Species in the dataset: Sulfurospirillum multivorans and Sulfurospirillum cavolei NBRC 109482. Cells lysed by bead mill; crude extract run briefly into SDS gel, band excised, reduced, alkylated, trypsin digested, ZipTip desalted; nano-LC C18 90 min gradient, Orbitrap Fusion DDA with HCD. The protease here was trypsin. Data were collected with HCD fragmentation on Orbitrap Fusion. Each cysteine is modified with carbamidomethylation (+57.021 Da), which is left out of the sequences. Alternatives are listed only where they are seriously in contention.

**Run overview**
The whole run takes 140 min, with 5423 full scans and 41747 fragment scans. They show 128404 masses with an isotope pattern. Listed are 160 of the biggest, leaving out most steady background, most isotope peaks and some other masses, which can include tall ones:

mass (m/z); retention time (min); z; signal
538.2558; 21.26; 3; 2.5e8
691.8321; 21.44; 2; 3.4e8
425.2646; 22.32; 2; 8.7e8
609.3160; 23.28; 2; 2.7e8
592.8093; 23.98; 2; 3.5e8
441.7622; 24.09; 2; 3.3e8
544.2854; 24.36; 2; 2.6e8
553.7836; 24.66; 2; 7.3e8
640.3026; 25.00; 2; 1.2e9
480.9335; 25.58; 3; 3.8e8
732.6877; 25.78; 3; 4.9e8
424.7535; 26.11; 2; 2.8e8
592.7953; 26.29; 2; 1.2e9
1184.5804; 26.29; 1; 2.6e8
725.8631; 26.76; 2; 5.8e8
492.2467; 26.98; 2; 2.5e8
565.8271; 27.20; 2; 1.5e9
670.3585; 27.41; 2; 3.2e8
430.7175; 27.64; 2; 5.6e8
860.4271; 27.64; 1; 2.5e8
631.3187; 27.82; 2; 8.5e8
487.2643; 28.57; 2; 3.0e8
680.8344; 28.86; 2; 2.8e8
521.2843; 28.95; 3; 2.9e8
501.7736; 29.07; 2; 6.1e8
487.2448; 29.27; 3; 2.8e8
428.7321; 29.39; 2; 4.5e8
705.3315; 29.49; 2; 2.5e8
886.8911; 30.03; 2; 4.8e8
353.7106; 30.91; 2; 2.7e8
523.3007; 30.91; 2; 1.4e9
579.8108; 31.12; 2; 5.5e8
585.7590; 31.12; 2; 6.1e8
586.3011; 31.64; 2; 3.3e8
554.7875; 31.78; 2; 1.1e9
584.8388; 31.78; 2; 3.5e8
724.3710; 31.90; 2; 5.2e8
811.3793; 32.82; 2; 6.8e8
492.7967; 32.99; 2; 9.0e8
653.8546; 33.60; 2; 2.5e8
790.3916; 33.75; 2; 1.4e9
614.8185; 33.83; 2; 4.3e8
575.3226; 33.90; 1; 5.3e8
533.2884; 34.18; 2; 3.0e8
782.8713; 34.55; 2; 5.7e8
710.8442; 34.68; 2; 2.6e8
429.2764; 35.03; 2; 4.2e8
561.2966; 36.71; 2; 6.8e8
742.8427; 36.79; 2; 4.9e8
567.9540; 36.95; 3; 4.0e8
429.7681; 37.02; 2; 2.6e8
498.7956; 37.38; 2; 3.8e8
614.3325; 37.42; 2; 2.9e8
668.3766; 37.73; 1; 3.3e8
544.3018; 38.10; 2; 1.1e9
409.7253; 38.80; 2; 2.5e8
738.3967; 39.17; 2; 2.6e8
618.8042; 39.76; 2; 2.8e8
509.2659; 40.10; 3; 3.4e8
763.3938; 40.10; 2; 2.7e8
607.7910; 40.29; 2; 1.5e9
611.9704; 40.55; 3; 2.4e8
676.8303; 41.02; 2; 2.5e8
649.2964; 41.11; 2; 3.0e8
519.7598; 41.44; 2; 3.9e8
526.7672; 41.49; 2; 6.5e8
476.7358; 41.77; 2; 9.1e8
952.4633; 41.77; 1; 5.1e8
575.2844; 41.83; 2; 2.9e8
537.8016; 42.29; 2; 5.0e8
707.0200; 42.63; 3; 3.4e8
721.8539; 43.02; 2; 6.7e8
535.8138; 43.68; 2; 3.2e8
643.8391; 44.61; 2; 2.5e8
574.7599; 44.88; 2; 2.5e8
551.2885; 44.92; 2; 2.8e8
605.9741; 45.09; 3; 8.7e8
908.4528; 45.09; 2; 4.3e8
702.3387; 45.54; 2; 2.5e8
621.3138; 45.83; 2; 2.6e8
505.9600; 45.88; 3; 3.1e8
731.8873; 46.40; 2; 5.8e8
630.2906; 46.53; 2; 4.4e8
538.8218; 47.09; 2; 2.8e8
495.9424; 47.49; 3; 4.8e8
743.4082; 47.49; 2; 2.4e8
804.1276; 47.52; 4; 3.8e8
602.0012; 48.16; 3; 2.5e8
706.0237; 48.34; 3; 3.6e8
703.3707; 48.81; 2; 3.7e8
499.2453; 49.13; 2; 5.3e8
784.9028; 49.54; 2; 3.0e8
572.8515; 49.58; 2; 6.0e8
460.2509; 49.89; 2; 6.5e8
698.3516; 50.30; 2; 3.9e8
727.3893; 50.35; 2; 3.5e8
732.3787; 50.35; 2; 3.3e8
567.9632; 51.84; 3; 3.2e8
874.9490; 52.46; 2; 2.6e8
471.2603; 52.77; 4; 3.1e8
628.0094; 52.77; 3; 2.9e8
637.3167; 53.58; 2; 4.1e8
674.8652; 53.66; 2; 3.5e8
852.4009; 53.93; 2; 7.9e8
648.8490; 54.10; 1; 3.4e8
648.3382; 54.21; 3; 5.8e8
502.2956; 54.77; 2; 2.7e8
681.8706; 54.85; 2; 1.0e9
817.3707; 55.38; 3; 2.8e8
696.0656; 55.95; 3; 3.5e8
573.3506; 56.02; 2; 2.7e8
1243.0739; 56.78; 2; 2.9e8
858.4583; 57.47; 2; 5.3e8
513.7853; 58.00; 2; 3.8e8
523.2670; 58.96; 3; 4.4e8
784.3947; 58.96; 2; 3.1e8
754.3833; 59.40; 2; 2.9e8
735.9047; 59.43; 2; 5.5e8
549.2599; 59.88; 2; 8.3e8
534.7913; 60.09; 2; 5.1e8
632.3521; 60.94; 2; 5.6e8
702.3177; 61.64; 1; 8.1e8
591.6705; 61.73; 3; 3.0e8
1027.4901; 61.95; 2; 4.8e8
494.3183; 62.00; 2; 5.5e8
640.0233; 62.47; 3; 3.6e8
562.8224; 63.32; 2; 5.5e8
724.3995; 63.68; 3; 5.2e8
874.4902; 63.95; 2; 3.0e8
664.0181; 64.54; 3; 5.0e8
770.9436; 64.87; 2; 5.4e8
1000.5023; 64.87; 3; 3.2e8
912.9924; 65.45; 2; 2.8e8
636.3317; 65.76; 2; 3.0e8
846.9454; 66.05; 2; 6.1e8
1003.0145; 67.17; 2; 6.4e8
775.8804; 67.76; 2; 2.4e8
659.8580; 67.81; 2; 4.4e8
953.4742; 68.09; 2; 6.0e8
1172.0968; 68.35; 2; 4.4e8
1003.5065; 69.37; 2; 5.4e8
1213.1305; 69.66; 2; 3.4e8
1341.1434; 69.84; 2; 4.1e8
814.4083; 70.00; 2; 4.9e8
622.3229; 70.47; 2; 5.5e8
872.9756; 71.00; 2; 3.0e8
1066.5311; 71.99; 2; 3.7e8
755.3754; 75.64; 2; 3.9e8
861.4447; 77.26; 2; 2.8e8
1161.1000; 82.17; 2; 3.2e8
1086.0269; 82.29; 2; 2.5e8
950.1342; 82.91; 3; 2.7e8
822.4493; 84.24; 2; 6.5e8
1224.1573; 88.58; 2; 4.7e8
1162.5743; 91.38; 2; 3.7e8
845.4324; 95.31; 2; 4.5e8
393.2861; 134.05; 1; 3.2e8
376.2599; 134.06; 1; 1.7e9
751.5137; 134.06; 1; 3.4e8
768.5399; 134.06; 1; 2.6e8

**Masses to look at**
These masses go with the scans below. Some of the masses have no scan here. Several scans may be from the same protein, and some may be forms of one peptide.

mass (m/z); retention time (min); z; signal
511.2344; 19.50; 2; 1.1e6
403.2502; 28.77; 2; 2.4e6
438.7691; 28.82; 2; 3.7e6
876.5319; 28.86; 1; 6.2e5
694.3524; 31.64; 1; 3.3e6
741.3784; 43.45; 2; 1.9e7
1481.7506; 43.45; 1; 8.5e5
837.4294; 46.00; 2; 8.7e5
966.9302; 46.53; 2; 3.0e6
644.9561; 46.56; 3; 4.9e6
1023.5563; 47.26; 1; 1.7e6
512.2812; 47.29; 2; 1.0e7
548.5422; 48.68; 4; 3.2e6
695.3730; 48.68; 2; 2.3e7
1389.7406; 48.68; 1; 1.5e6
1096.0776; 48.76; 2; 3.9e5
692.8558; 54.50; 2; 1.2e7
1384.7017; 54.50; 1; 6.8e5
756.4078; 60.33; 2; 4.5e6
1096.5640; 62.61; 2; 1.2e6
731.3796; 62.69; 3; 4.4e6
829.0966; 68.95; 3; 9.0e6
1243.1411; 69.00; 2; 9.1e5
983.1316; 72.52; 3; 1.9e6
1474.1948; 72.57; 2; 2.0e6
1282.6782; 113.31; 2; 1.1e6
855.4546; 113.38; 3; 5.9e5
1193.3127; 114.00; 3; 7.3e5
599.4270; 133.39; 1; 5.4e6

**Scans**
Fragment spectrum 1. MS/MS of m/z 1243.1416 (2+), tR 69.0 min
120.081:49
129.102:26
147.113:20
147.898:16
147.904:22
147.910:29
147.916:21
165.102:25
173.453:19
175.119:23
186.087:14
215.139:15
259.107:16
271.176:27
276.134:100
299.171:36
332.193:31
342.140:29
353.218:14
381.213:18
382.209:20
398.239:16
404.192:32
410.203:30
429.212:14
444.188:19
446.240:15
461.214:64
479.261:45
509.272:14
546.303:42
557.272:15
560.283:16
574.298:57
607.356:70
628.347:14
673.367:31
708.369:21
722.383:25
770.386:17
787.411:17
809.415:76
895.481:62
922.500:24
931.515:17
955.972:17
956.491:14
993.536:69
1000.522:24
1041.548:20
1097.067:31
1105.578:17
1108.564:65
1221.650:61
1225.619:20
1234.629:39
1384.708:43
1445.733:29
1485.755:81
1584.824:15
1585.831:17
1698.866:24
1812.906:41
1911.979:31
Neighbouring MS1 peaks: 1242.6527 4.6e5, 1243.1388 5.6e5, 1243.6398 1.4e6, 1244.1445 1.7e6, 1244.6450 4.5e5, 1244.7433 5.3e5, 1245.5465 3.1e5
Peak assignments: {"147.113": "y1 +K", "332.193": "y3 +NA", "479.261": "y4 +F", "607.356": "y5 +K", "722.383": "y6 +D", "809.415": "y7 +S", "922.500": "y8 +L", "993.536": "y9 +A", "1108.564": "y10 +D", "1221.650": "y11 +L", "1384.708": "y12 +Y", "1485.755": "y13 +T", "1584.824": "y14 +V", "1698.866": "y15 +N", "1812.906": "y16 +N", "1911.979": "y17 +V", "956.491": "y17^2", "1041.548": "y19^2 +GI", "1105.578": "y20^2 +Q", "276.134": "b2 +FQ", "404.192": "b3 +Q", "461.214": "b4 +G", "574.298": "b5 +I", "673.367": "b6 +V", "787.411": "b7 +N", "1000.522": "b9 +NV", "129.102": "y1-H2O", "1097.067": "y20-NH3^2", "259.107": "b2-NH3", "444.188": "b4-NH3", "557.272": "b5-NH3", "770.386": "b7-NH3", "546.303": "a5", "1234.629": "prec-NH3^2", "186.087": "internal-QG", "299.171": "internal-QGI", "398.239": "internal-QGIV", "429.212": "internal-NNVT", "120.081": "imm(F)", "1585.831": "y14 iso1"}
Match: FQQGIVNNVTYLDALSDKFNAK [very strong, 99%]
Protein: Outer membrane protein, TolC-like (SMUL_1710, A0AA86ALE3)

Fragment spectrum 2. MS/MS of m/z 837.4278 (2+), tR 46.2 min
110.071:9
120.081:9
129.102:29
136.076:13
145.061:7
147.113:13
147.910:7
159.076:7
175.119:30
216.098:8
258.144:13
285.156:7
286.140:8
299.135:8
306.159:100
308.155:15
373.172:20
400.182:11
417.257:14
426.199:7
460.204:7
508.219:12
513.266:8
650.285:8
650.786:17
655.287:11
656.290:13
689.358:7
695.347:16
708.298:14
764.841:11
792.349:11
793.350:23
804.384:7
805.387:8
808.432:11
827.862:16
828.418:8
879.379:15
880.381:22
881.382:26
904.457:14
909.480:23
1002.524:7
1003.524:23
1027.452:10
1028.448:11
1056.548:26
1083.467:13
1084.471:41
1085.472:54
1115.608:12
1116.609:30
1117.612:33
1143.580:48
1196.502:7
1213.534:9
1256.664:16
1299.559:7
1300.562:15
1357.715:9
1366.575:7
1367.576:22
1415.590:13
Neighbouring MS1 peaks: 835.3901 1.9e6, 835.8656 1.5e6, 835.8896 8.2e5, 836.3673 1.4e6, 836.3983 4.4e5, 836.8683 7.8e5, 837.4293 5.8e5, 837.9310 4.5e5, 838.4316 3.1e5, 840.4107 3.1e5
Peak assignments: {"175.119": "y1 +R", "417.257": "y4 +GGK", "695.347": "y6 +YD", "808.432": "y7 +I", "909.480": "y8 +T", "1056.548": "y9 +F", "1143.580": "y10 +S", "1256.664": "y11 +L", "1357.715": "y12 +T", "159.076": "b2 +TG", "299.135": "b4-H2O", "400.182": "b5-H2O", "513.266": "b6-H2O", "828.418": "prec-H2O^2", "216.098": "internal-GSA", "120.081": "imm(F)", "136.076": "imm(Y)"}
Match: TGSATLSFTIYDGGKR [very strong, 99%]
Protein: Outer membrane protein, TolC-like (SMUL_1710, A0AA86ALE3)

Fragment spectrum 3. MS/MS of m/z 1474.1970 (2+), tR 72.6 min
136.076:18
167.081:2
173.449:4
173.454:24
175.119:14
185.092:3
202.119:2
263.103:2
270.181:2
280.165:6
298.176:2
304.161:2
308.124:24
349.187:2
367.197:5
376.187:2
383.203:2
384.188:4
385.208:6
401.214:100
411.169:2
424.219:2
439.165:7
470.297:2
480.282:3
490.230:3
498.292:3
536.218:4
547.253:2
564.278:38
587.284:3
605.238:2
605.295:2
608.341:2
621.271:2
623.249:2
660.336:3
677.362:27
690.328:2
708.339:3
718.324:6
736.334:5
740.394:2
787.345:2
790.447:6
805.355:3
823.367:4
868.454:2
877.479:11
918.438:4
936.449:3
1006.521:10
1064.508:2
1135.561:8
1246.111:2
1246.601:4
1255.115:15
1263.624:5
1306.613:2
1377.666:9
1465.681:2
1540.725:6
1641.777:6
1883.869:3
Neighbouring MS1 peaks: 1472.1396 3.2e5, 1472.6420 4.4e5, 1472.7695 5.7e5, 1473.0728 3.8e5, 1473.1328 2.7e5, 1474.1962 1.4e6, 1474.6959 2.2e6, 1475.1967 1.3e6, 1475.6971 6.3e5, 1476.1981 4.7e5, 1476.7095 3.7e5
Peak assignments: {"175.119": "y1 +R", "304.161": "y2 +E", "401.214": "y3 +P", "564.278": "y4 +Y", "677.362": "y5 +L", "790.447": "y6 +I", "877.479": "y7 +S", "1006.521": "y8 +E", "1135.561": "y9 +E", "1263.624": "y10 +Q", "1377.666": "y11 +N", "1540.725": "y12 +Y", "1641.777": "y13 +T", "1883.869": "y15 +NQ", "1255.115": "y22^2", "308.124": "b3 +SGY", "439.165": "b4 +M", "536.218": "b5 +P", "623.249": "b6 +S", "736.334": "b7 +L", "823.367": "b8 +S", "936.449": "b9 +L", "1064.508": "b11 +GA", "1306.613": "b13 +NQ", "383.203": "y3-H2O", "384.188": "y3-NH3", "547.253": "y4-NH3", "660.336": "y5-NH3", "1246.601": "y10-NH3", "1246.111": "y22-H2O^2", "605.238": "b6-H2O", "718.324": "b7-H2O", "805.355": "b8-H2O", "918.438": "b9-H2O", "411.169": "a4", "708.339": "a7", "1465.681": "prec-NH3^2", "167.081": "internal-PS-H2O", "185.092": "internal-PS", "280.165": "internal-PSL-H2O", "298.176": "internal-PSL", "385.208": "internal-PSLS", "498.292": "internal-PSLSL", "136.076": "imm(Y)"}
Match: SGYMPSLSLGANQTYNQEESILYPER [very strong, 99%]
Protein: Outer membrane protein, TolC-like (SMUL_1710, A0AA86ALE3)

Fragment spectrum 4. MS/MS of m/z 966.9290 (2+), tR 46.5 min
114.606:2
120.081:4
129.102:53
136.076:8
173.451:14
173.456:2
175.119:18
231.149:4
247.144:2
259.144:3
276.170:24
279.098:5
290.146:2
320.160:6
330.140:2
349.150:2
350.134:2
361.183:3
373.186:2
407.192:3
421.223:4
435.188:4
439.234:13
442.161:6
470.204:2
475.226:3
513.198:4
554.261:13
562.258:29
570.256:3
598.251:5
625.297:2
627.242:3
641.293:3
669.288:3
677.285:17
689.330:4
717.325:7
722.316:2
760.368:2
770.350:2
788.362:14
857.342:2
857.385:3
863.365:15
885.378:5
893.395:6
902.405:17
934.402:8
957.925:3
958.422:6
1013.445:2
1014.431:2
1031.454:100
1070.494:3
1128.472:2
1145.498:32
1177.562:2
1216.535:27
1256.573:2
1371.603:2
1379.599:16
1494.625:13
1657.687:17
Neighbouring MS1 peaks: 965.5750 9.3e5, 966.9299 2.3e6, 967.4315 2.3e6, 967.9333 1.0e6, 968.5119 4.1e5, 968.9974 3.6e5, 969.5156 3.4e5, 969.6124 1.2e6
Peak assignments: {"175.119": "y1 +R", "290.146": "y2 +D", "361.183": "y3 +A", "475.226": "y4 +N", "562.258": "y5 +S", "677.285": "y6 +D", "863.365": "y7 +W", "934.402": "y8 +A", "1031.454": "y9 +P", "1145.498": "y10 +N", "1216.535": "y11 +A", "1379.599": "y12 +Y", "1494.625": "y13 +D", "1657.687": "y14 +Y", "893.395": "y15^2 +K", "276.170": "b2 +FK", "439.234": "b3 +Y", "554.261": "b4 +D", "717.325": "b5 +Y", "788.362": "b6 +A", "902.405": "b7 +N", "1070.494": "b9 +PA", "1256.573": "b10 +W", "1371.603": "b11 +D", "1013.445": "y9-H2O", "1014.431": "y9-NH3", "1128.472": "y10-NH3", "259.144": "b2-NH3", "421.223": "b3-H2O", "770.350": "b6-H2O", "885.378": "b7-NH3", "689.330": "a5", "760.368": "a6", "957.925": "prec-H2O^2", "958.422": "prec-NH3^2", "279.098": "internal-YD", "349.150": "internal-YAN", "350.134": "internal-DYA", "407.192": "internal-KYD", "442.161": "internal-YDY", "470.204": "internal-PAWD", "513.198": "internal-YDYA", "570.256": "internal-KYDY", "120.081": "imm(F)", "136.076": "imm(Y)"}
Match: FKYDYANPAWDSNADR [very strong, 99%]
Protein: Outer membrane protein, TolC-like (SMUL_1710, A0AA86ALE3)

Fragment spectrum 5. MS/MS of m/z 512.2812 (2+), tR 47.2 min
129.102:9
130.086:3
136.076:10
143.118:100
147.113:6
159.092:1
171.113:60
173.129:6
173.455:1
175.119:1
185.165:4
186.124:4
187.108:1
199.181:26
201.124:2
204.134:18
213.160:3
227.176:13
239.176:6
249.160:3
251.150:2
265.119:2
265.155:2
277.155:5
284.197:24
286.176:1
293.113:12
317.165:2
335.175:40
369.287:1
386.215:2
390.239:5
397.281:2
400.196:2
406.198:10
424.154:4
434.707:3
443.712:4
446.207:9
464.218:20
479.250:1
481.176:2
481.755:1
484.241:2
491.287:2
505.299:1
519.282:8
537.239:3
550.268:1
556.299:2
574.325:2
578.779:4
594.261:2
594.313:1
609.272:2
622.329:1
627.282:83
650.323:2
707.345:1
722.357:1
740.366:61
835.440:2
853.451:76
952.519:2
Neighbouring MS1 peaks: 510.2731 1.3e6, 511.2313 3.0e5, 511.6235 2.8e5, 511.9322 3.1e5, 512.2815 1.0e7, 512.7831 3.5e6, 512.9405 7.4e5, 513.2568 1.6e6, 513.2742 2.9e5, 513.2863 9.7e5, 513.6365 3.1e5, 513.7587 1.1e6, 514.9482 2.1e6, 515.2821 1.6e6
Peak assignments: {"147.113": "y1 +K", "204.134": "y2 +G", "335.175": "y3 +M", "464.218": "y4 +E", "627.282": "y5 +Y", "740.366": "y6 +L", "853.451": "y7 +L", "952.519": "y8 +V", "171.113": "b2 +AV", "284.197": "b3 +L", "397.281": "b4 +L", "129.102": "y1-H2O", "130.086": "y1-NH3", "186.124": "y2-H2O", "187.108": "y2-NH3", "317.165": "y3-H2O", "446.207": "y4-H2O", "609.272": "y5-H2O", "722.357": "y6-H2O", "835.440": "y7-H2O", "143.118": "a2", "369.287": "a4", "185.165": "internal-VL-CO", "199.181": "internal-LL-CO", "213.160": "internal-VL", "227.176": "internal-LL", "249.160": "internal-LY-CO", "265.119": "internal-YE-CO", "277.155": "internal-LY", "293.113": "internal-YE", "390.239": "internal-LLY", "406.198": "internal-LYE", "424.154": "internal-YEM", "481.176": "internal-YEMG", "519.282": "internal-LLYE", "537.239": "internal-LYEM", "136.076": "imm(Y)"}
Match: AVLLYEMGK [very strong, 99%]
Protein: Outer membrane protein, TolC-like (SMUL_1710, A0AA86ALE3)

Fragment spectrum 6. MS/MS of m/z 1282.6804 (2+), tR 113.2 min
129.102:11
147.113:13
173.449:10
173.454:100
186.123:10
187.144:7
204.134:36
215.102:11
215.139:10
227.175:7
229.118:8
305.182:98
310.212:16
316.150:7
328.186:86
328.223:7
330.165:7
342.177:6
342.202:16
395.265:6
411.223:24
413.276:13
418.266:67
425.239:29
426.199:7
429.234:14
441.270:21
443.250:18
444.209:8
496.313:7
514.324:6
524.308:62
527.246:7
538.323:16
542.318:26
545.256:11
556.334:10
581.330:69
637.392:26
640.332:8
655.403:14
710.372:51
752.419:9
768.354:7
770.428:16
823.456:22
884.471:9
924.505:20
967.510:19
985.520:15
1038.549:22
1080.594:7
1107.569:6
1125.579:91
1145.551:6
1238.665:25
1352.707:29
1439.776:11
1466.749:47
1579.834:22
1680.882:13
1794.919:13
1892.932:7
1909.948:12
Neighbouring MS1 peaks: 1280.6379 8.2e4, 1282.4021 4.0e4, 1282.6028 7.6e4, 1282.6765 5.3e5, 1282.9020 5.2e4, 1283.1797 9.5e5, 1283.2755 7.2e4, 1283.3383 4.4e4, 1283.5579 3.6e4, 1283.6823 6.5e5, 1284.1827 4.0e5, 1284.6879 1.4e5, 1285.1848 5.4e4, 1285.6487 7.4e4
Peak assignments: {"147.113": "y1 +K", "204.134": "y2 +G", "305.182": "y3 +T", "418.266": "y4 +L", "581.330": "y5 +Y", "710.372": "y6 +E", "823.456": "y7 +L", "924.505": "y8 +T", "1038.549": "y9 +N", "1125.579": "y10 +S", "1238.665": "y11 +I", "1352.707": "y12 +N", "1466.749": "y13 +N", "1579.834": "y14 +L", "1680.882": "y15 +T", "1794.919": "y16 +N", "1909.948": "y17 +D", "215.102": "b2 +VD", "328.186": "b3 +L", "441.270": "b4 +L", "542.318": "b5 +T", "655.403": "b6 +L", "770.428": "b7 +D", "884.471": "b8 +N", "985.520": "b9 +T", "1439.776": "b13", "129.102": "y1-H2O", "186.123": "y2-H2O", "1107.569": "y10-H2O", "1892.932": "y17-NH3", "524.308": "b5-H2O", "637.392": "b6-H2O", "752.419": "b7-H2O", "967.510": "b9-H2O", "1080.594": "b10-H2O", "413.276": "a4", "514.324": "a5", "187.144": "internal-LT-CO", "215.139": "internal-LT", "227.175": "internal-LL", "229.118": "internal-DL", "310.212": "internal-LLT-H2O", "328.223": "internal-LLT", "330.165": "internal-TLD", "342.177": "internal-LNN", "342.202": "internal-DLL", "443.250": "internal-DLLT", "444.209": "internal-TLDN"}
Match: VDLLTLDNTLNNISNTLEYLTGK [very strong, 99%]
Protein: Outer membrane protein, TolC-like (SMUL_1710, A0AA86ALE3)

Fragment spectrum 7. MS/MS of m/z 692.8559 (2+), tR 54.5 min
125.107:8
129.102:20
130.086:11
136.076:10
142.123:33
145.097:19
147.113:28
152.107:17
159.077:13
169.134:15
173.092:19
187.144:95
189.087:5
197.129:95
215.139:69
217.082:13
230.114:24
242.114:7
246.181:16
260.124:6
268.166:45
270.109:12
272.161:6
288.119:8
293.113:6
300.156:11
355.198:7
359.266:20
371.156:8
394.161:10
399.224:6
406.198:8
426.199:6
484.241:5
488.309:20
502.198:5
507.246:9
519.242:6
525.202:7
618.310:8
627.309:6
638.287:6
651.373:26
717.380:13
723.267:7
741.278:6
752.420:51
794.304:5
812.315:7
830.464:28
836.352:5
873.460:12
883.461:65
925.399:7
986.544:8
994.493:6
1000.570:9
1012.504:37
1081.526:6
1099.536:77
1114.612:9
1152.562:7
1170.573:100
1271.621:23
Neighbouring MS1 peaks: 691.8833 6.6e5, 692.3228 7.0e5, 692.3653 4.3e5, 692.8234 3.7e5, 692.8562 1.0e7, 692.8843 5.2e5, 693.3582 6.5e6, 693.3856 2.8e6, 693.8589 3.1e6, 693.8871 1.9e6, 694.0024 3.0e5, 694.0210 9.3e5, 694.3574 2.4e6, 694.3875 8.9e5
Peak assignments: {"147.113": "y1 +K", "246.181": "y2 +V", "359.266": "y3 +L", "488.309": "y4 +E", "651.373": "y5 +Y", "752.420": "y6 +T", "883.461": "y7 +M", "1012.504": "y8 +E", "1099.536": "y9 +S", "1170.573": "y10 +A", "1271.621": "y11 +T", "215.139": "b2 +LT", "129.102": "y1-H2O", "130.086": "y1-NH3", "994.493": "y8-H2O", "1081.526": "y9-H2O", "1152.562": "y10-H2O", "627.309": "y11-H2O^2", "197.129": "b2-H2O", "268.166": "b3-H2O", "355.198": "b4-H2O", "484.241": "b5-H2O", "187.144": "a2", "145.097": "internal-TA-CO", "173.092": "internal-TA", "189.087": "internal-SE-CO", "217.082": "internal-SE", "242.114": "internal-TAS-H2O", "260.124": "internal-TAS", "270.109": "internal-ASE-H2O", "288.119": "internal-ASE", "293.113": "internal-YE", "394.161": "internal-TYE", "406.198": "internal-YEL", "507.246": "internal-TYEL", "525.202": "internal-EMTY", "136.076": "imm(Y)"}
Match: LTASEMTYELVK [very strong, 99%]
Protein: Outer membrane protein, TolC-like (SMUL_1710, A0AA86ALE3)
Another precursor seems to contribute: TGLNGIIVVDAEGK, 2+, precursor 693.39. Ions: b2 159.077, b3 272.161, y5 519.242, y6 618.310, y7 717.380, y8 830.464, y10 1000.570, y11 1114.612

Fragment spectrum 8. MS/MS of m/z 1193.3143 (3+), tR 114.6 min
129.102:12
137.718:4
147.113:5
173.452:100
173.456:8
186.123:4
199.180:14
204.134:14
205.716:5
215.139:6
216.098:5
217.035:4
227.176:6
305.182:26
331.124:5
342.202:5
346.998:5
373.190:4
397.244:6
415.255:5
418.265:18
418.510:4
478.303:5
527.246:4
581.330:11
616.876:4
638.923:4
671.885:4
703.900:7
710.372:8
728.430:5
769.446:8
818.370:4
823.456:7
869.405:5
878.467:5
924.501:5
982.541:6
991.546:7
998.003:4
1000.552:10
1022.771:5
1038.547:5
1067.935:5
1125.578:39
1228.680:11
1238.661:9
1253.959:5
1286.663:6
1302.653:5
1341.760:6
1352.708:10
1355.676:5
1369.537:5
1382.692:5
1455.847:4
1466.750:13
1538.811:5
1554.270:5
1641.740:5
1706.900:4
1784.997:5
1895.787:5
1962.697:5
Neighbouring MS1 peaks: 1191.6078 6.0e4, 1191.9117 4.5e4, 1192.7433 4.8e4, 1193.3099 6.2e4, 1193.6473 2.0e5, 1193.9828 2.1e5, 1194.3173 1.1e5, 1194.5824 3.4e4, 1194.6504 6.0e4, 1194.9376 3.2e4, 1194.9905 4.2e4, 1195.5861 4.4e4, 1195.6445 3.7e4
Relative to scan 6, the neutral mass is about 1013.57 Da heavier. Recurring here: that scan's y6, y7, y8, y9, y10, y11, y12 and y13. Moved by the same mass: that scan's b2 to 1228.680 (b11 here), b3 to 1341.760 (b12 here).
Peak assignments: {"147.113": "y1 +K", "204.134": "y2 +G", "305.182": "y3 +T", "418.265": "y4 +L", "581.330": "y5 +Y", "710.372": "y6 +E", "823.456": "y7 +L", "924.501": "y8 +T", "1038.547": "y9 +N", "1125.578": "y10 +S", "1238.661": "y11 +I", "1352.708": "y12 +N", "1466.750": "y13 +N", "227.176": "b2 +II", "415.255": "b4 +ST", "1228.680": "b11", "1341.760": "b12 +L", "129.102": "y1-H2O", "186.123": "y2-H2O", "397.244": "b4-H2O", "769.446": "b14-H2O^2", "991.546": "b18-NH3^2", "199.180": "a2", "215.139": "internal-TI", "216.098": "internal-NT", "331.124": "internal-DNT", "342.202": "internal-DLL"}
Match: IISTIEQTKVDLLTLDNTLNNISNTLEYLTGK [very strong, 99%]
Protein: Outer membrane protein, TolC-like (SMUL_1710, A0AA86ALE3)

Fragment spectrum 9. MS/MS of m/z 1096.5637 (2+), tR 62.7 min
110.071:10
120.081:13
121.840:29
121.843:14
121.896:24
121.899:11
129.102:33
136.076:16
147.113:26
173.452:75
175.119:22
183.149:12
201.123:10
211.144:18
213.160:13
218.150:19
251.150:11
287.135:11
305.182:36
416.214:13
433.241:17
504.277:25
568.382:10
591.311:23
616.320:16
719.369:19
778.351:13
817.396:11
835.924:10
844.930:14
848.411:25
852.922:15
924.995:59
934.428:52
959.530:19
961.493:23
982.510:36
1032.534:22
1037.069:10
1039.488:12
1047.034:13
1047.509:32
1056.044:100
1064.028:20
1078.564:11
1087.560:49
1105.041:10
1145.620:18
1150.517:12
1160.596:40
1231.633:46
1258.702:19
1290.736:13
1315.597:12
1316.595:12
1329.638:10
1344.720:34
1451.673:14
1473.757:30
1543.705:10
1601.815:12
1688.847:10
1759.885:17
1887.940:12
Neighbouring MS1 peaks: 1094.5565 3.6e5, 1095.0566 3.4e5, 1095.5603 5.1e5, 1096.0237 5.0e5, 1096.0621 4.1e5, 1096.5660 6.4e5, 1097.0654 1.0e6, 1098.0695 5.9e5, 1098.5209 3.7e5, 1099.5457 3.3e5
Peak assignments: {"147.113": "y1 +K", "218.150": "y2 +A", "305.182": "y3 +S", "433.241": "y4 +Q", "504.277": "y5 +A", "591.311": "y6 +S", "719.369": "y7 +Q", "848.411": "y8 +E", "961.493": "y9 +L", "1032.534": "y10 +A", "1145.620": "y11 +L", "1258.702": "y12 +I", "924.995": "y17^2", "982.510": "y18^2 +D", "1047.034": "y19^2 +E", "934.428": "b8", "1047.509": "b9 +I", "1160.596": "b10 +L", "1231.633": "b11 +A", "616.320": "b11^2", "1344.720": "b12 +L", "1473.757": "b13 +E", "1601.815": "b14 +Q", "1688.847": "b15 +S", "844.930": "b15^2", "1759.885": "b16 +A", "1887.940": "b17 +Q", "129.102": "y1-H2O", "416.214": "y4-NH3", "835.924": "b15-H2O^2", "201.123": "a2", "1087.560": "prec-H2O^2", "287.135": "internal-QSA", "120.081": "imm(F)"}
Match: VEDATRFDILALEQSAQSAK [very strong, 99%]
Protein: Outer membrane protein, TolC-like (SMUL_1710, A0AA86ALE3)

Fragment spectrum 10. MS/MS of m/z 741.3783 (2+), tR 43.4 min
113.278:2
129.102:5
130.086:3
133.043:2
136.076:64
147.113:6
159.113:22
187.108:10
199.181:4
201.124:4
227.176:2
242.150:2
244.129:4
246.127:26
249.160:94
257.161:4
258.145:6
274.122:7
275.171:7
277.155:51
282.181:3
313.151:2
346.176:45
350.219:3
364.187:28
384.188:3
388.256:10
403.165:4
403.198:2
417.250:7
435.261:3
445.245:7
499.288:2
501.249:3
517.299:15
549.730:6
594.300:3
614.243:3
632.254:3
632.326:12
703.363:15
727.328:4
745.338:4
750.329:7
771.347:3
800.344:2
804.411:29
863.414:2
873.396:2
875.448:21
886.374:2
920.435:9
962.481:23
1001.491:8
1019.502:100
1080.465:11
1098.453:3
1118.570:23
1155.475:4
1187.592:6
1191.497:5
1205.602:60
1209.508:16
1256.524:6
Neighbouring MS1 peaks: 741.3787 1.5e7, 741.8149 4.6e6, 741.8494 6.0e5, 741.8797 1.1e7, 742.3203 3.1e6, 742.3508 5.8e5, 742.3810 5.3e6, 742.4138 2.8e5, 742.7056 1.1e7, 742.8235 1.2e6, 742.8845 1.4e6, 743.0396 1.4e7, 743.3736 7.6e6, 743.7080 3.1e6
Peak assignments: {"147.113": "y1 +K", "275.171": "y2 +Q", "388.256": "y3 +L", "517.299": "y4 +E", "632.326": "y5 +D", "703.363": "y6 +A", "804.411": "y7 +T", "875.448": "y8 +A", "962.481": "y9 +S", "1019.502": "y10 +G", "1118.570": "y11 +V", "1205.602": "y12 +S", "277.155": "b2 +YL", "364.187": "b3 +S", "129.102": "y1-H2O", "130.086": "y1-NH3", "257.161": "y2-H2O", "258.145": "y2-NH3", "499.288": "y4-H2O", "1001.491": "y10-H2O", "501.249": "y10-H2O^2", "1187.592": "y12-H2O", "594.300": "y12-H2O^2", "346.176": "b3-H2O", "445.245": "b4-H2O", "249.160": "a2", "159.113": "internal-SV-CO", "187.108": "internal-SV", "201.124": "internal-LS", "242.150": "internal-LQ", "244.129": "internal-SVG", "136.076": "imm(Y)"}
Match: YLSVGSATADELQK [very strong, 99%]
Protein: Outer membrane protein, TolC-like (SMUL_1710, A0AA86ALE3)

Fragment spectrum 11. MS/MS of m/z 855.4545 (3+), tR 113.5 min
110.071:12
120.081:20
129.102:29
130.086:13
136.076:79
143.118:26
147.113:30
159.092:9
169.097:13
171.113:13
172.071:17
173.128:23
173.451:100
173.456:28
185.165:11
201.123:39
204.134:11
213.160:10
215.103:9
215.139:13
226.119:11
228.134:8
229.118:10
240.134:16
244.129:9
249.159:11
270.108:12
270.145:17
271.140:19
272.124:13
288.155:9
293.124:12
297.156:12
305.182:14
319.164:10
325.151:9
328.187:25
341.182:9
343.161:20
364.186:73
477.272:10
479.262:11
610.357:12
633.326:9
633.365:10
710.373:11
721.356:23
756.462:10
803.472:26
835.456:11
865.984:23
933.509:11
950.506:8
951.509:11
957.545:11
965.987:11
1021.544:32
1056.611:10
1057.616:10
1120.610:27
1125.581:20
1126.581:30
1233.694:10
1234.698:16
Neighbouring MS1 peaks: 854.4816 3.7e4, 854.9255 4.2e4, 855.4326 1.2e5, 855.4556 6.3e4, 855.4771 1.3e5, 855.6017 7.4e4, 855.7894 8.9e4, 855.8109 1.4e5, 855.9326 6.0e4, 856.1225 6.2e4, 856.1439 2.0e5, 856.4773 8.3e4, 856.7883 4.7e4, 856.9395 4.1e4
Same neutral mass as scan 6, at another charge and at about the same time. Recurring here: that scan's b2, b3, y1, y2, y3, y6 and y10.
Peak assignments: {"147.113": "y1 +K", "204.134": "y2 +G", "305.182": "y3 +T", "710.373": "y6 +EYL", "1125.581": "y10", "215.103": "b2 +VD", "328.187": "b3 +L", "129.102": "y1-H2O", "130.086": "y1-NH3", "288.155": "y3-NH3", "201.123": "y4-NH3^2", "343.161": "internal-LDN", "136.076": "imm(Y)"}
Match: VDLLTLDNTLNNISNTLEYLTGK [strong, 90%]
Protein: Outer membrane protein, TolC-like (SMUL_1710, A0AA86ALE3)

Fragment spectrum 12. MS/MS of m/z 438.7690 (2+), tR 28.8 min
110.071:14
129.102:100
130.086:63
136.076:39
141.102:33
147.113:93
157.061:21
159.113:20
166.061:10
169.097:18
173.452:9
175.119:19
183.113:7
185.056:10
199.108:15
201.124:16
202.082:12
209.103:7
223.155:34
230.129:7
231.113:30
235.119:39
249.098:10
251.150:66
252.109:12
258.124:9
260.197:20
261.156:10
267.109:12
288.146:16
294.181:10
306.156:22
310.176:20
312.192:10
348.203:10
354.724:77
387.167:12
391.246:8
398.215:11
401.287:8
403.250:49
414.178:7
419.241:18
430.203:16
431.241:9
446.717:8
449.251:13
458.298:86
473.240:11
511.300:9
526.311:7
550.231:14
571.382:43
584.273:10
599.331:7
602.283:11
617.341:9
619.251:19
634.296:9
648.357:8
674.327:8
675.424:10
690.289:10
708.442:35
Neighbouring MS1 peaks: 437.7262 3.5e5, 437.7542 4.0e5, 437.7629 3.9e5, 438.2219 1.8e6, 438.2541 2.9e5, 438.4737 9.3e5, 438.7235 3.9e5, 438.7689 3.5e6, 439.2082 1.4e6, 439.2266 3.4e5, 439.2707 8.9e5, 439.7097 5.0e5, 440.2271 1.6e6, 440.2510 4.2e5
Peak assignments: {"147.113": "y1 +K", "260.197": "y2 +I", "458.298": "y4 +PT", "571.382": "y5 +L", "708.442": "y6 +H", "354.724": "y6^2", "403.250": "y7^2 +P", "169.097": "b2 +AP", "306.156": "b3 +H", "419.241": "b4 +L", "617.341": "b6 +PT", "129.102": "y1-H2O", "130.086": "y1-NH3", "288.146": "b3-H2O", "599.331": "b6-H2O", "141.102": "a2", "391.246": "a4", "199.108": "internal-PT", "223.155": "internal-HL-CO", "235.119": "internal-PH", "251.150": "internal-HL", "294.181": "internal-LPT-H2O", "312.192": "internal-LPT", "348.203": "internal-PHL", "449.251": "internal-HLPT", "110.071": "imm(H)"}
Match: APHLPTIK [very strong, 99%]
Protein: Outer membrane protein, TolC-like (SMUL_1710, A0AA86ALE3)

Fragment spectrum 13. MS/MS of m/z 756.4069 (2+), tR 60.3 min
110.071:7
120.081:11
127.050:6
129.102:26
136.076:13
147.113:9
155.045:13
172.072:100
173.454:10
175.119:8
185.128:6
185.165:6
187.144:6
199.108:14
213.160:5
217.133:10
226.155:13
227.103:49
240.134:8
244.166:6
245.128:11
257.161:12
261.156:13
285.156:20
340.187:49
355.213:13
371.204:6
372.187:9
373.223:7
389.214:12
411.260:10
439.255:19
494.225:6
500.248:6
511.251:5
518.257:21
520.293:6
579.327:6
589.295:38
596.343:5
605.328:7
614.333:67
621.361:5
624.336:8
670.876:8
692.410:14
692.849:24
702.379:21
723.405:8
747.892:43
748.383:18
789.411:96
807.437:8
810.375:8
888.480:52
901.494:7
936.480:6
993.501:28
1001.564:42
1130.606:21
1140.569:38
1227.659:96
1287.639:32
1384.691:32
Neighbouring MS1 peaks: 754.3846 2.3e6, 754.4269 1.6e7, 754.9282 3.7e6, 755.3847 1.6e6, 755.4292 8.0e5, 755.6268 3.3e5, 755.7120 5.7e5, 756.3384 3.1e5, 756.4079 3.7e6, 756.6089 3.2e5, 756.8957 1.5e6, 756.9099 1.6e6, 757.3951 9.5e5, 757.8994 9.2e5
Peak assignments: {"147.113": "y1 +K", "261.156": "y2 +N", "389.214": "y3 +Q", "518.257": "y4 +E", "589.295": "y5 +A", "702.379": "y6 +L", "789.411": "y7 +S", "888.480": "y8 +V", "1001.564": "y9 +L", "1130.606": "y10 +E", "1227.659": "y11 +P", "614.333": "y11^2", "670.876": "y12^2 +L", "172.072": "b2 +GN", "285.156": "b3 +L", "511.251": "b5 +PE", "624.336": "b6 +L", "723.405": "b7 +V", "129.102": "y1-H2O", "371.204": "y3-H2O", "372.187": "y3-NH3", "500.248": "y4-H2O", "605.328": "y11-H2O^2", "155.045": "b2-NH3", "494.225": "b5-NH3", "257.161": "a3", "596.343": "a6", "747.892": "prec-NH3^2", "185.128": "internal-LA", "185.165": "internal-LV-CO", "199.108": "internal-PE-CO", "213.160": "internal-LV", "227.103": "internal-PE", "340.187": "internal-LPE", "439.255": "internal-PELV"}
Match: GNLPELVSLAEQNK [very strong, 99%]
Protein: Outer membrane protein, TolC-like (SMUL_1710, A0AA86ALE3)

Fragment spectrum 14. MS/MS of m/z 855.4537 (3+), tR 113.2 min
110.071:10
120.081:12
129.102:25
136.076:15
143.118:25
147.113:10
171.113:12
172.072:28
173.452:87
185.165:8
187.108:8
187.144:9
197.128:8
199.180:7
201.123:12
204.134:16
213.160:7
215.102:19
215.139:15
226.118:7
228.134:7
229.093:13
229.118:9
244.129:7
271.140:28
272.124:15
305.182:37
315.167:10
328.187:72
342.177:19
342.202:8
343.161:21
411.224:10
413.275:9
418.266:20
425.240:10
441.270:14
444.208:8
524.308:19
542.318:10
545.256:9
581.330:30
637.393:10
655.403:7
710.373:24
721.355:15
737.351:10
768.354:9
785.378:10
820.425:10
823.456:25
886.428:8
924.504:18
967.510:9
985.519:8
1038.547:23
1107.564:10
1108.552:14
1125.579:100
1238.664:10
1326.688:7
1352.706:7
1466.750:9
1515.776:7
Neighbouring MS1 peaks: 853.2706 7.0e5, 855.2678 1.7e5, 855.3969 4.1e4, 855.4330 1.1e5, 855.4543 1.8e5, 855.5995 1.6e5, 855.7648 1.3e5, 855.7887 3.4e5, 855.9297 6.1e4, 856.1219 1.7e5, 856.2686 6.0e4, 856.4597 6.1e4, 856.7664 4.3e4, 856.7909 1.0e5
The same precursor as scan 11 and at about the same time. Recurring here: that scan's b2, b3, y1, y2, y3, y6 and y10.
Peak assignments: {"147.113": "y1 +K", "204.134": "y2 +G", "305.182": "y3 +T", "418.266": "y4 +L", "581.330": "y5 +Y", "710.373": "y6 +E", "823.456": "y7 +L", "924.504": "y8 +T", "1038.547": "y9 +N", "1125.579": "y10 +S", "1238.664": "y11 +I", "1352.706": "y12 +N", "1466.750": "y13 +N", "215.102": "b2 +VD", "328.187": "b3 +L", "441.270": "b4 +L", "542.318": "b5 +T", "655.403": "b6 +L", "985.519": "b9 +DNT", "1326.688": "b12 +LNN", "129.102": "y1-H2O", "201.123": "y4-NH3^2", "1107.564": "y10-H2O", "1108.552": "y10-NH3", "524.308": "b5-H2O", "637.393": "b6-H2O", "967.510": "b9-H2O", "187.108": "a2", "413.275": "a4", "187.144": "internal-LT-CO", "197.128": "internal-LT-H2O", "215.139": "internal-LT", "228.134": "internal-LN", "229.093": "internal-NN", "229.118": "internal-DL", "315.167": "internal-NIS", "342.177": "internal-LNN", "342.202": "internal-DLL", "343.161": "internal-LDN", "444.208": "internal-TLDN", "136.076": "imm(Y)"}
Match: VDLLTLDNTLNNISNTLEYLTGK [very strong, 99%]
Protein: Outer membrane protein, TolC-like (SMUL_1710, A0AA86ALE3)

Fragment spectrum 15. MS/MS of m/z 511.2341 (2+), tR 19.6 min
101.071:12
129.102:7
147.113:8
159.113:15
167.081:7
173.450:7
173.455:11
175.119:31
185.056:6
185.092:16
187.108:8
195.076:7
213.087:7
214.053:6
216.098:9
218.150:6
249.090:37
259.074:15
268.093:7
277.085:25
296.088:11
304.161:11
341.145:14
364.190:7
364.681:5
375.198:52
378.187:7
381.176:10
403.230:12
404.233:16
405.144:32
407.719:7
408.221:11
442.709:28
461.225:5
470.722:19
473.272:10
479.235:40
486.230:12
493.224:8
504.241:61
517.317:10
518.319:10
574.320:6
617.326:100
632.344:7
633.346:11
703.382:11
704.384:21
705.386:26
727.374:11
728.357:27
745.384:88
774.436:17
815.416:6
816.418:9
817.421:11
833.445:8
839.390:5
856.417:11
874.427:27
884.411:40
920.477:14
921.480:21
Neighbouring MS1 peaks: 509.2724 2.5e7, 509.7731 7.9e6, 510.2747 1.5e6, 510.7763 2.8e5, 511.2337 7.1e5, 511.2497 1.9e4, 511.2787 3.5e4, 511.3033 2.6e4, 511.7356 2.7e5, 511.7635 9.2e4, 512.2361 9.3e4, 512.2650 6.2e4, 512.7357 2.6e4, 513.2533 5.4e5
Peak assignments: {"175.119": "y1 +R", "304.161": "y2 +E", "375.198": "y3 +A", "504.241": "y4 +E", "617.326": "y5 +L", "745.384": "y6 +Q", "874.427": "y7 +E", "277.085": "b2 +M[Oxidation]E", "405.144": "b3 +Q", "486.230": "y4-H2O", "727.374": "y6-H2O", "728.357": "y6-NH3", "364.190": "y6-H2O^2", "364.681": "y6-NH3^2", "856.417": "y7-H2O", "213.087": "b2-CH4SO", "259.074": "b2-H2O", "341.145": "b3-CH4SO", "249.090": "a2", "479.235": "prec-CH4SO^2", "101.071": "imm(Q)"}
Match: M[Oxidation]EQLEAER [very strong, 99%]
Protein: Outer membrane protein, TolC-like (SMUL_1710, A0AA86ALE3)

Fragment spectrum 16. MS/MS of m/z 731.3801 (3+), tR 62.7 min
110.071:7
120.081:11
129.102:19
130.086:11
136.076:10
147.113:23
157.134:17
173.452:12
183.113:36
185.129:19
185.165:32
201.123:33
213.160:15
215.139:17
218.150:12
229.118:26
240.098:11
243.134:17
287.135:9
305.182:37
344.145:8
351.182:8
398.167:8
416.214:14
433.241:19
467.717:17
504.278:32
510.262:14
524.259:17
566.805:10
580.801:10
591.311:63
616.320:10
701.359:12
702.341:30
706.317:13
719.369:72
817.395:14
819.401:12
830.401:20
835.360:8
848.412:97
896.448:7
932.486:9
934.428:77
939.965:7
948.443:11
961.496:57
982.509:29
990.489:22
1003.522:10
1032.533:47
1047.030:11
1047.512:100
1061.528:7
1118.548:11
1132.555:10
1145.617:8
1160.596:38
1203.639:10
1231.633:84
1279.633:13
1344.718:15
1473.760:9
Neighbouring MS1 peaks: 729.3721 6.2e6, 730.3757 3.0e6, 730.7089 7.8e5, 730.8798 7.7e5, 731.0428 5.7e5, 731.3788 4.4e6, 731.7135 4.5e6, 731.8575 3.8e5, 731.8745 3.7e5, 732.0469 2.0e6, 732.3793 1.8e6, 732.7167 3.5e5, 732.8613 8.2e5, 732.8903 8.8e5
The same neutral mass as scan 9, at another charge and at about the same time. The peaks in common include scan 9's y6, y7, y8, y9, y10, y11, y18^2 and y19^2.
Peak assignments: {"147.113": "y1 +K", "218.150": "y2 +A", "305.182": "y3 +S", "433.241": "y4 +Q", "504.278": "y5 +A", "591.311": "y6 +S", "719.369": "y7 +Q", "848.412": "y8 +E", "961.496": "y9 +L", "1032.533": "y10 +A", "1145.617": "y11 +L", "982.509": "y18^2", "1047.030": "y19^2 +E", "229.118": "b2 +VE", "344.145": "b3 +D", "819.401": "b7", "934.428": "b8 +D", "467.717": "b8^2", "1047.512": "b9 +I", "524.259": "b9^2", "1160.596": "b10 +L", "580.801": "b10^2", "1231.633": "b11 +A", "616.320": "b11^2", "1344.718": "b12 +L", "1473.760": "b13 +E", "129.102": "y1-H2O", "130.086": "y1-NH3", "416.214": "y4-NH3", "701.359": "y7-H2O", "702.341": "y7-NH3", "351.182": "y7-H2O^2", "830.401": "y8-H2O", "201.123": "a2", "1203.639": "a11", "157.134": "internal-LA-CO", "185.129": "internal-LA", "215.139": "internal-LE-CO", "243.134": "internal-LE", "287.135": "internal-QSA", "120.081": "imm(F)"}
Match: VEDATRFDILALEQSAQSAK [very strong, 99%]
Protein: Outer membrane protein, TolC-like (SMUL_1710, A0AA86ALE3)

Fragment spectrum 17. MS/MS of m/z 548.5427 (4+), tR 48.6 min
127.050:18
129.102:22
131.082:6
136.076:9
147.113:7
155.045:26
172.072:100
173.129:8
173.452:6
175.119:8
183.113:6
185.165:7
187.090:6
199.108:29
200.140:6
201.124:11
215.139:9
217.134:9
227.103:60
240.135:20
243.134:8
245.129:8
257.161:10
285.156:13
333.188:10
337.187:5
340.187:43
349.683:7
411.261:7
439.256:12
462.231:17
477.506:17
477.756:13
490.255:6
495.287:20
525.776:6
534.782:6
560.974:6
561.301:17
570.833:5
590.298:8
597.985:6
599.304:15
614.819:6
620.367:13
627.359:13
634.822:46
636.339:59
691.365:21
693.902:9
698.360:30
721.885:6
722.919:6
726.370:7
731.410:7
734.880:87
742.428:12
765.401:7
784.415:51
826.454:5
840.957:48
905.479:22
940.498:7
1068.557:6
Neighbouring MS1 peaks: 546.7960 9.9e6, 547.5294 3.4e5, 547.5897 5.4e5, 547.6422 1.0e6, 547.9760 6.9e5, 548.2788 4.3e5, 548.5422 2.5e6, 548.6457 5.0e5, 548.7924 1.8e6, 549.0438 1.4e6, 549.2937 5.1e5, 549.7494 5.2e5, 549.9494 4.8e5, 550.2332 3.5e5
Relative to scan 13, the neutral mass is about 679.34 Da heavier. Shared peaks include scan 13's b2 and b3. Moved by the same mass: that scan's y1 to 826.454 (y7 here), y2 to 940.498 (y8 here), y3 to 1068.557 (y9 here).
Peak assignments: {"175.119": "y1 +R", "333.188": "y3 +AS", "462.231": "y4 +E", "561.301": "y5 +V", "698.360": "y6 +H", "349.683": "y6^2", "826.454": "y7 +K", "940.498": "y8 +N", "1068.557": "y9 +Q", "534.782": "y9^2", "599.304": "y10^2 +E", "634.822": "y11^2 +A", "691.365": "y12^2 +L", "734.880": "y13^2 +S", "490.255": "y13^3", "784.415": "y14^2 +V", "840.957": "y15^2 +L", "560.974": "y15^3", "905.479": "y16^2 +E", "636.339": "y17^3 +P", "477.506": "y17^4", "172.072": "b2 +GN", "285.156": "b3 +L", "525.776": "y9-H2O^2", "590.298": "y10-H2O^2", "726.370": "y13-NH3^2", "155.045": "b2-NH3", "257.161": "a3", "173.129": "internal-SL-CO", "183.113": "internal-SL-H2O", "199.108": "internal-PE-CO", "201.124": "internal-SL", "215.139": "internal-EL-CO", "227.103": "internal-PE", "243.134": "internal-EL", "340.187": "internal-LPE", "439.256": "internal-PELV", "477.756": "y17^4 iso1"}
Match: GNLPELVSLAEQNKHVEASR [very strong, 99%]
Protein: Outer membrane protein, TolC-like (SMUL_1710, A0AA86ALE3)

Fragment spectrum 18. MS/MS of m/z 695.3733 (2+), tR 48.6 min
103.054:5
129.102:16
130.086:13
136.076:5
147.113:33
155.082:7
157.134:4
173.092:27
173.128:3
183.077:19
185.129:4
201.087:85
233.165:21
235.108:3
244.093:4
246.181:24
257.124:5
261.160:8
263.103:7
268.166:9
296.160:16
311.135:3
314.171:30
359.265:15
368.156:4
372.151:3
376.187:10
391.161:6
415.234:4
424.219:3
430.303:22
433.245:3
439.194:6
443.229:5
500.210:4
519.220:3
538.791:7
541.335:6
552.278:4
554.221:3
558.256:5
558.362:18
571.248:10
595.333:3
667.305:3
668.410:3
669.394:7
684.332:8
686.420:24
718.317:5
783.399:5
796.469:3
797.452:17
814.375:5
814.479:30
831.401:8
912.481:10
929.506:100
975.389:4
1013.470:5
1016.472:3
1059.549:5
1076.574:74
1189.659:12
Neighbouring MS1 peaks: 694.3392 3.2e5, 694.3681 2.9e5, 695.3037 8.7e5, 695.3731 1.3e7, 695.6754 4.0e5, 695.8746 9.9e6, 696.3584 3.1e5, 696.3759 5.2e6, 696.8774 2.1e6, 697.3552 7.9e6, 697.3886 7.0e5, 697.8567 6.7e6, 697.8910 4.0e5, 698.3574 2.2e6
Peak assignments: {"147.113": "y1 +K", "246.181": "y2 +V", "359.265": "y3 +L", "430.303": "y4 +A", "558.362": "y5 +Q", "686.420": "y6 +Q", "814.479": "y7 +Q", "929.506": "y8 +D", "1076.574": "y9 +F", "538.791": "y9^2", "1189.659": "y10 +L", "595.333": "y10^2", "201.087": "b2 +EA", "314.171": "b3 +L", "129.102": "y1-H2O", "130.086": "y1-NH3", "541.335": "y5-NH3", "669.394": "y6-NH3", "797.452": "y7-NH3", "912.481": "y8-NH3", "1059.549": "y9-NH3", "183.077": "b2-H2O", "296.160": "b3-H2O", "443.229": "b4-H2O", "558.256": "b5-H2O", "814.375": "b7-H2O", "1013.470": "b9-H2O", "173.092": "a2", "157.134": "internal-AL-CO", "185.129": "internal-AL", "233.165": "internal-LF-CO", "235.108": "internal-FD-CO", "244.093": "internal-DQ", "257.124": "internal-QQ", "261.160": "internal-LF", "263.103": "internal-FD", "372.151": "internal-DQQ", "376.187": "internal-LFD", "391.161": "internal-FDQ", "500.210": "internal-DQQQ", "519.220": "internal-FDQQ"}
Match: EALFDQQQALVK [very strong, 99%]
Protein: Outer membrane protein, TolC-like (SMUL_1710, A0AA86ALE3)

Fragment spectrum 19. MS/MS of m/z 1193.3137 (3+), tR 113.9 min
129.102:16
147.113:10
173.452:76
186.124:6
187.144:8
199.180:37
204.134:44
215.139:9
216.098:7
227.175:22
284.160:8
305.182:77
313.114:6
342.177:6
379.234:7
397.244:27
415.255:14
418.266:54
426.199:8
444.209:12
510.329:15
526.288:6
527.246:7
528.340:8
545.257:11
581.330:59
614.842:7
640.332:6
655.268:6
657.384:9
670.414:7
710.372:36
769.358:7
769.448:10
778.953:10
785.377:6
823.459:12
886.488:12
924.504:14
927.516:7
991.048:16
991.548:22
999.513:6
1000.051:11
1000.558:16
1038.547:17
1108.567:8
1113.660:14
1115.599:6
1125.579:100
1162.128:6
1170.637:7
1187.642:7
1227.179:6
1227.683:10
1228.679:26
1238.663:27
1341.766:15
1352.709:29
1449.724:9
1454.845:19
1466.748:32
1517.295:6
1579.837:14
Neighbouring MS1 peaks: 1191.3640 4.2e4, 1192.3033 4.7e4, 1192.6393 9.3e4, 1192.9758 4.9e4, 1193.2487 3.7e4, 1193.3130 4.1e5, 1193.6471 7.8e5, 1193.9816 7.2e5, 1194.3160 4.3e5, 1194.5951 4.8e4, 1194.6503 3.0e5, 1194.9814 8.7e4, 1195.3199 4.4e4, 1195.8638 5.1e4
Same precursor as scan 8. The peaks in common include scan 8's y6, y7, y8, y9, y10, y11, y12 and y13.
Peak assignments: {"147.113": "y1 +K", "204.134": "y2 +G", "305.182": "y3 +T", "418.266": "y4 +L", "581.330": "y5 +Y", "710.372": "y6 +E", "823.459": "y7 +L", "924.504": "y8 +T", "1038.547": "y9 +N", "1125.579": "y10 +S", "1238.663": "y11 +I", "1352.709": "y12 +N", "1466.748": "y13 +N", "1579.837": "y14 +L", "227.175": "b2 +II", "415.255": "b4 +ST", "528.340": "b5 +I", "657.384": "b6 +E", "886.488": "b8 +QT", "1113.660": "b10 +KV", "1228.679": "b11 +D", "614.842": "b11^2", "1341.766": "b12 +L", "1454.845": "b13 +L", "1000.051": "b18^2", "1170.637": "b21^2 +LNN", "1227.179": "b22^2 +I", "129.102": "y1-H2O", "186.124": "y2-H2O", "1449.724": "y13-NH3", "1517.295": "y27-NH3^2", "397.244": "b4-H2O", "510.329": "b5-H2O", "769.448": "b14-H2O^2", "991.048": "b18-H2O^2", "991.548": "b18-NH3^2", "1162.128": "b21-NH3^2", "199.180": "a2", "1187.642": "prec-NH3^3", "187.144": "internal-TI-CO", "215.139": "internal-TI", "216.098": "internal-NT", "342.177": "internal-LNN", "444.209": "internal-TLDN", "1000.558": "b18^2 iso1", "1227.683": "b22^2 iso1"}
Match: IISTIEQTKVDLLTLDNTLNNISNTLEYLTGK [very strong, 99%]
Protein: Outer membrane protein, TolC-like (SMUL_1710, A0AA86ALE3)

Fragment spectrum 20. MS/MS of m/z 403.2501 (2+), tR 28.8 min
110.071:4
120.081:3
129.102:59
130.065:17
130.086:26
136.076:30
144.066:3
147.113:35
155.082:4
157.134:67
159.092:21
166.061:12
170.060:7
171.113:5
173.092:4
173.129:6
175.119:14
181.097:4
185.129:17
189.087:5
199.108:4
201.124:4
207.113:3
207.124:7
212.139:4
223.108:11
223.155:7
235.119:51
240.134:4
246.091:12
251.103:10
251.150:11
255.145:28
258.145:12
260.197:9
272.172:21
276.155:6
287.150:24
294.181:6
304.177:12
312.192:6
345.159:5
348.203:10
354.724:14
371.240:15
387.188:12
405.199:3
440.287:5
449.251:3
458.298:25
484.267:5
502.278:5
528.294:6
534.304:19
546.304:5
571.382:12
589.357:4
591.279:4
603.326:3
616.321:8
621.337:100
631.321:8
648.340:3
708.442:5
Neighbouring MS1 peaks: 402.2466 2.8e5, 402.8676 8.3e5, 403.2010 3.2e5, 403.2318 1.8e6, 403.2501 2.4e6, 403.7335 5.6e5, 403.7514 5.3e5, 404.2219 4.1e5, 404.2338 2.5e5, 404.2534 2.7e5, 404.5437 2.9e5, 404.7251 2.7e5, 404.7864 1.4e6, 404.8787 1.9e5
Compared with scan 12, the neutral mass is about 71.04 Da lighter. Shared peaks include that scan's y1, y2, y4, y5, y6 and y6^2. Shifted by that mass: scan 12's b3 to 235.119 (b2 here), b4 to 348.203 (b3 here), b6 to 546.304 (b5 here).
Peak assignments: {"147.113": "y1 +K", "260.197": "y2 +I", "458.298": "y4 +PT", "571.382": "y5 +L", "708.442": "y6 +H", "354.724": "y6^2", "235.119": "b2 +PH", "348.203": "b3 +L", "546.304": "b5 +PT", "129.102": "y1-H2O", "130.086": "y1-NH3", "440.287": "y4-H2O", "528.294": "b5-H2O", "207.124": "a2", "294.181": "internal-LPT-H2O", "312.192": "internal-LPT", "449.251": "internal-HLPT", "110.071": "imm(H)"}
Match: PHLPTIK [very strong, 98%]
Protein: Outer membrane protein, TolC-like (SMUL_1710, A0AA86ALE3)

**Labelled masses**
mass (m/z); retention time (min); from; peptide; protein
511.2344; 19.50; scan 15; M[Oxidation]EQLEAER; Outer membrane protein, TolC-like (A0AA86ALE3)
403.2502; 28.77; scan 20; PHLPTIK; Outer membrane protein, TolC-like (A0AA86ALE3)
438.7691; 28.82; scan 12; APHLPTIK; Outer membrane protein, TolC-like (A0AA86ALE3)
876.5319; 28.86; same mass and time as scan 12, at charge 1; APHLPTIK; Outer membrane protein, TolC-like (A0AA86ALE3)
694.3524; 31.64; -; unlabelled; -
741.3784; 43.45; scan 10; YLSVGSATADELQK; Outer membrane protein, TolC-like (A0AA86ALE3)
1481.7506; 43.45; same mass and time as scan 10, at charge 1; YLSVGSATADELQK; Outer membrane protein, TolC-like (A0AA86ALE3)
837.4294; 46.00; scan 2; TGSATLSFTIYDGGKR; Outer membrane protein, TolC-like (A0AA86ALE3)
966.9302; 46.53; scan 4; FKYDYANPAWDSNADR; Outer membrane protein, TolC-like (A0AA86ALE3)
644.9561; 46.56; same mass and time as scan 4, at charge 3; FKYDYANPAWDSNADR; Outer membrane protein, TolC-like (A0AA86ALE3)
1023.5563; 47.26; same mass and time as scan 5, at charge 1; AVLLYEMGK; Outer membrane protein, TolC-like (A0AA86ALE3)
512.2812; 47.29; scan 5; AVLLYEMGK; Outer membrane protein, TolC-like (A0AA86ALE3)
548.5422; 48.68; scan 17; GNLPELVSLAEQNKHVEASR; Outer membrane protein, TolC-like (A0AA86ALE3)
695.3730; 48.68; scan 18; EALFDQQQALVK; Outer membrane protein, TolC-like (A0AA86ALE3)
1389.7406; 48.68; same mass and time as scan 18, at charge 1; EALFDQQQALVK; Outer membrane protein, TolC-like (A0AA86ALE3)
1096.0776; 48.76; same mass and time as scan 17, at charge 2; GNLPELVSLAEQNKHVEASR; Outer membrane protein, TolC-like (A0AA86ALE3)
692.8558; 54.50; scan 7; LTASEMTYELVK; Outer membrane protein, TolC-like (A0AA86ALE3)
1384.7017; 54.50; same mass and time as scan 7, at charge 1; LTASEMTYELVK; Outer membrane protein, TolC-like (A0AA86ALE3)
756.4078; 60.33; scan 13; GNLPELVSLAEQNK; Outer membrane protein, TolC-like (A0AA86ALE3)
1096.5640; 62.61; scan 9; VEDATRFDILALEQSAQSAK; Outer membrane protein, TolC-like (A0AA86ALE3)
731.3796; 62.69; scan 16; VEDATRFDILALEQSAQSAK; Outer membrane protein, TolC-like (A0AA86ALE3)
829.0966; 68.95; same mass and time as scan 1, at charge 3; FQQGIVNNVTYLDALSDKFNAK; Outer membrane protein, TolC-like (A0AA86ALE3)
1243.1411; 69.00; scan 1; FQQGIVNNVTYLDALSDKFNAK; Outer membrane protein, TolC-like (A0AA86ALE3)
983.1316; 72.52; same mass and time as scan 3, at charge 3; SGYMPSLSLGANQTYNQEESILYPER; Outer membrane protein, TolC-like (A0AA86ALE3)
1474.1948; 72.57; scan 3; SGYMPSLSLGANQTYNQEESILYPER; Outer membrane protein, TolC-like (A0AA86ALE3)
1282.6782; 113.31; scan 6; VDLLTLDNTLNNISNTLEYLTGK; Outer membrane protein, TolC-like (A0AA86ALE3)
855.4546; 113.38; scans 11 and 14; VDLLTLDNTLNNISNTLEYLTGK; Outer membrane protein, TolC-like (A0AA86ALE3)
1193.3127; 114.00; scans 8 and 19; IISTIEQTKVDLLTLDNTLNNISNTLEYLTGK; Outer membrane protein, TolC-like (A0AA86ALE3)
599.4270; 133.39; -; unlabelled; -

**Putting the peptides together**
- Scans 1, 2, 3, 4, 5, 6, 7, 8, 9, 10, 11, 12, 13, 14, 15, 16, 17, 18, 19 and 20: 16 peptides of Outer membrane protein, TolC-like (SMUL_1710, A0AA86ALE3). These scans cover residues 17-36, 51-76, 79-106, 144-151, 157-202, 219-238, 246-253, 261-276, 344-355, 358-379 and 394-402 of its 409 residues.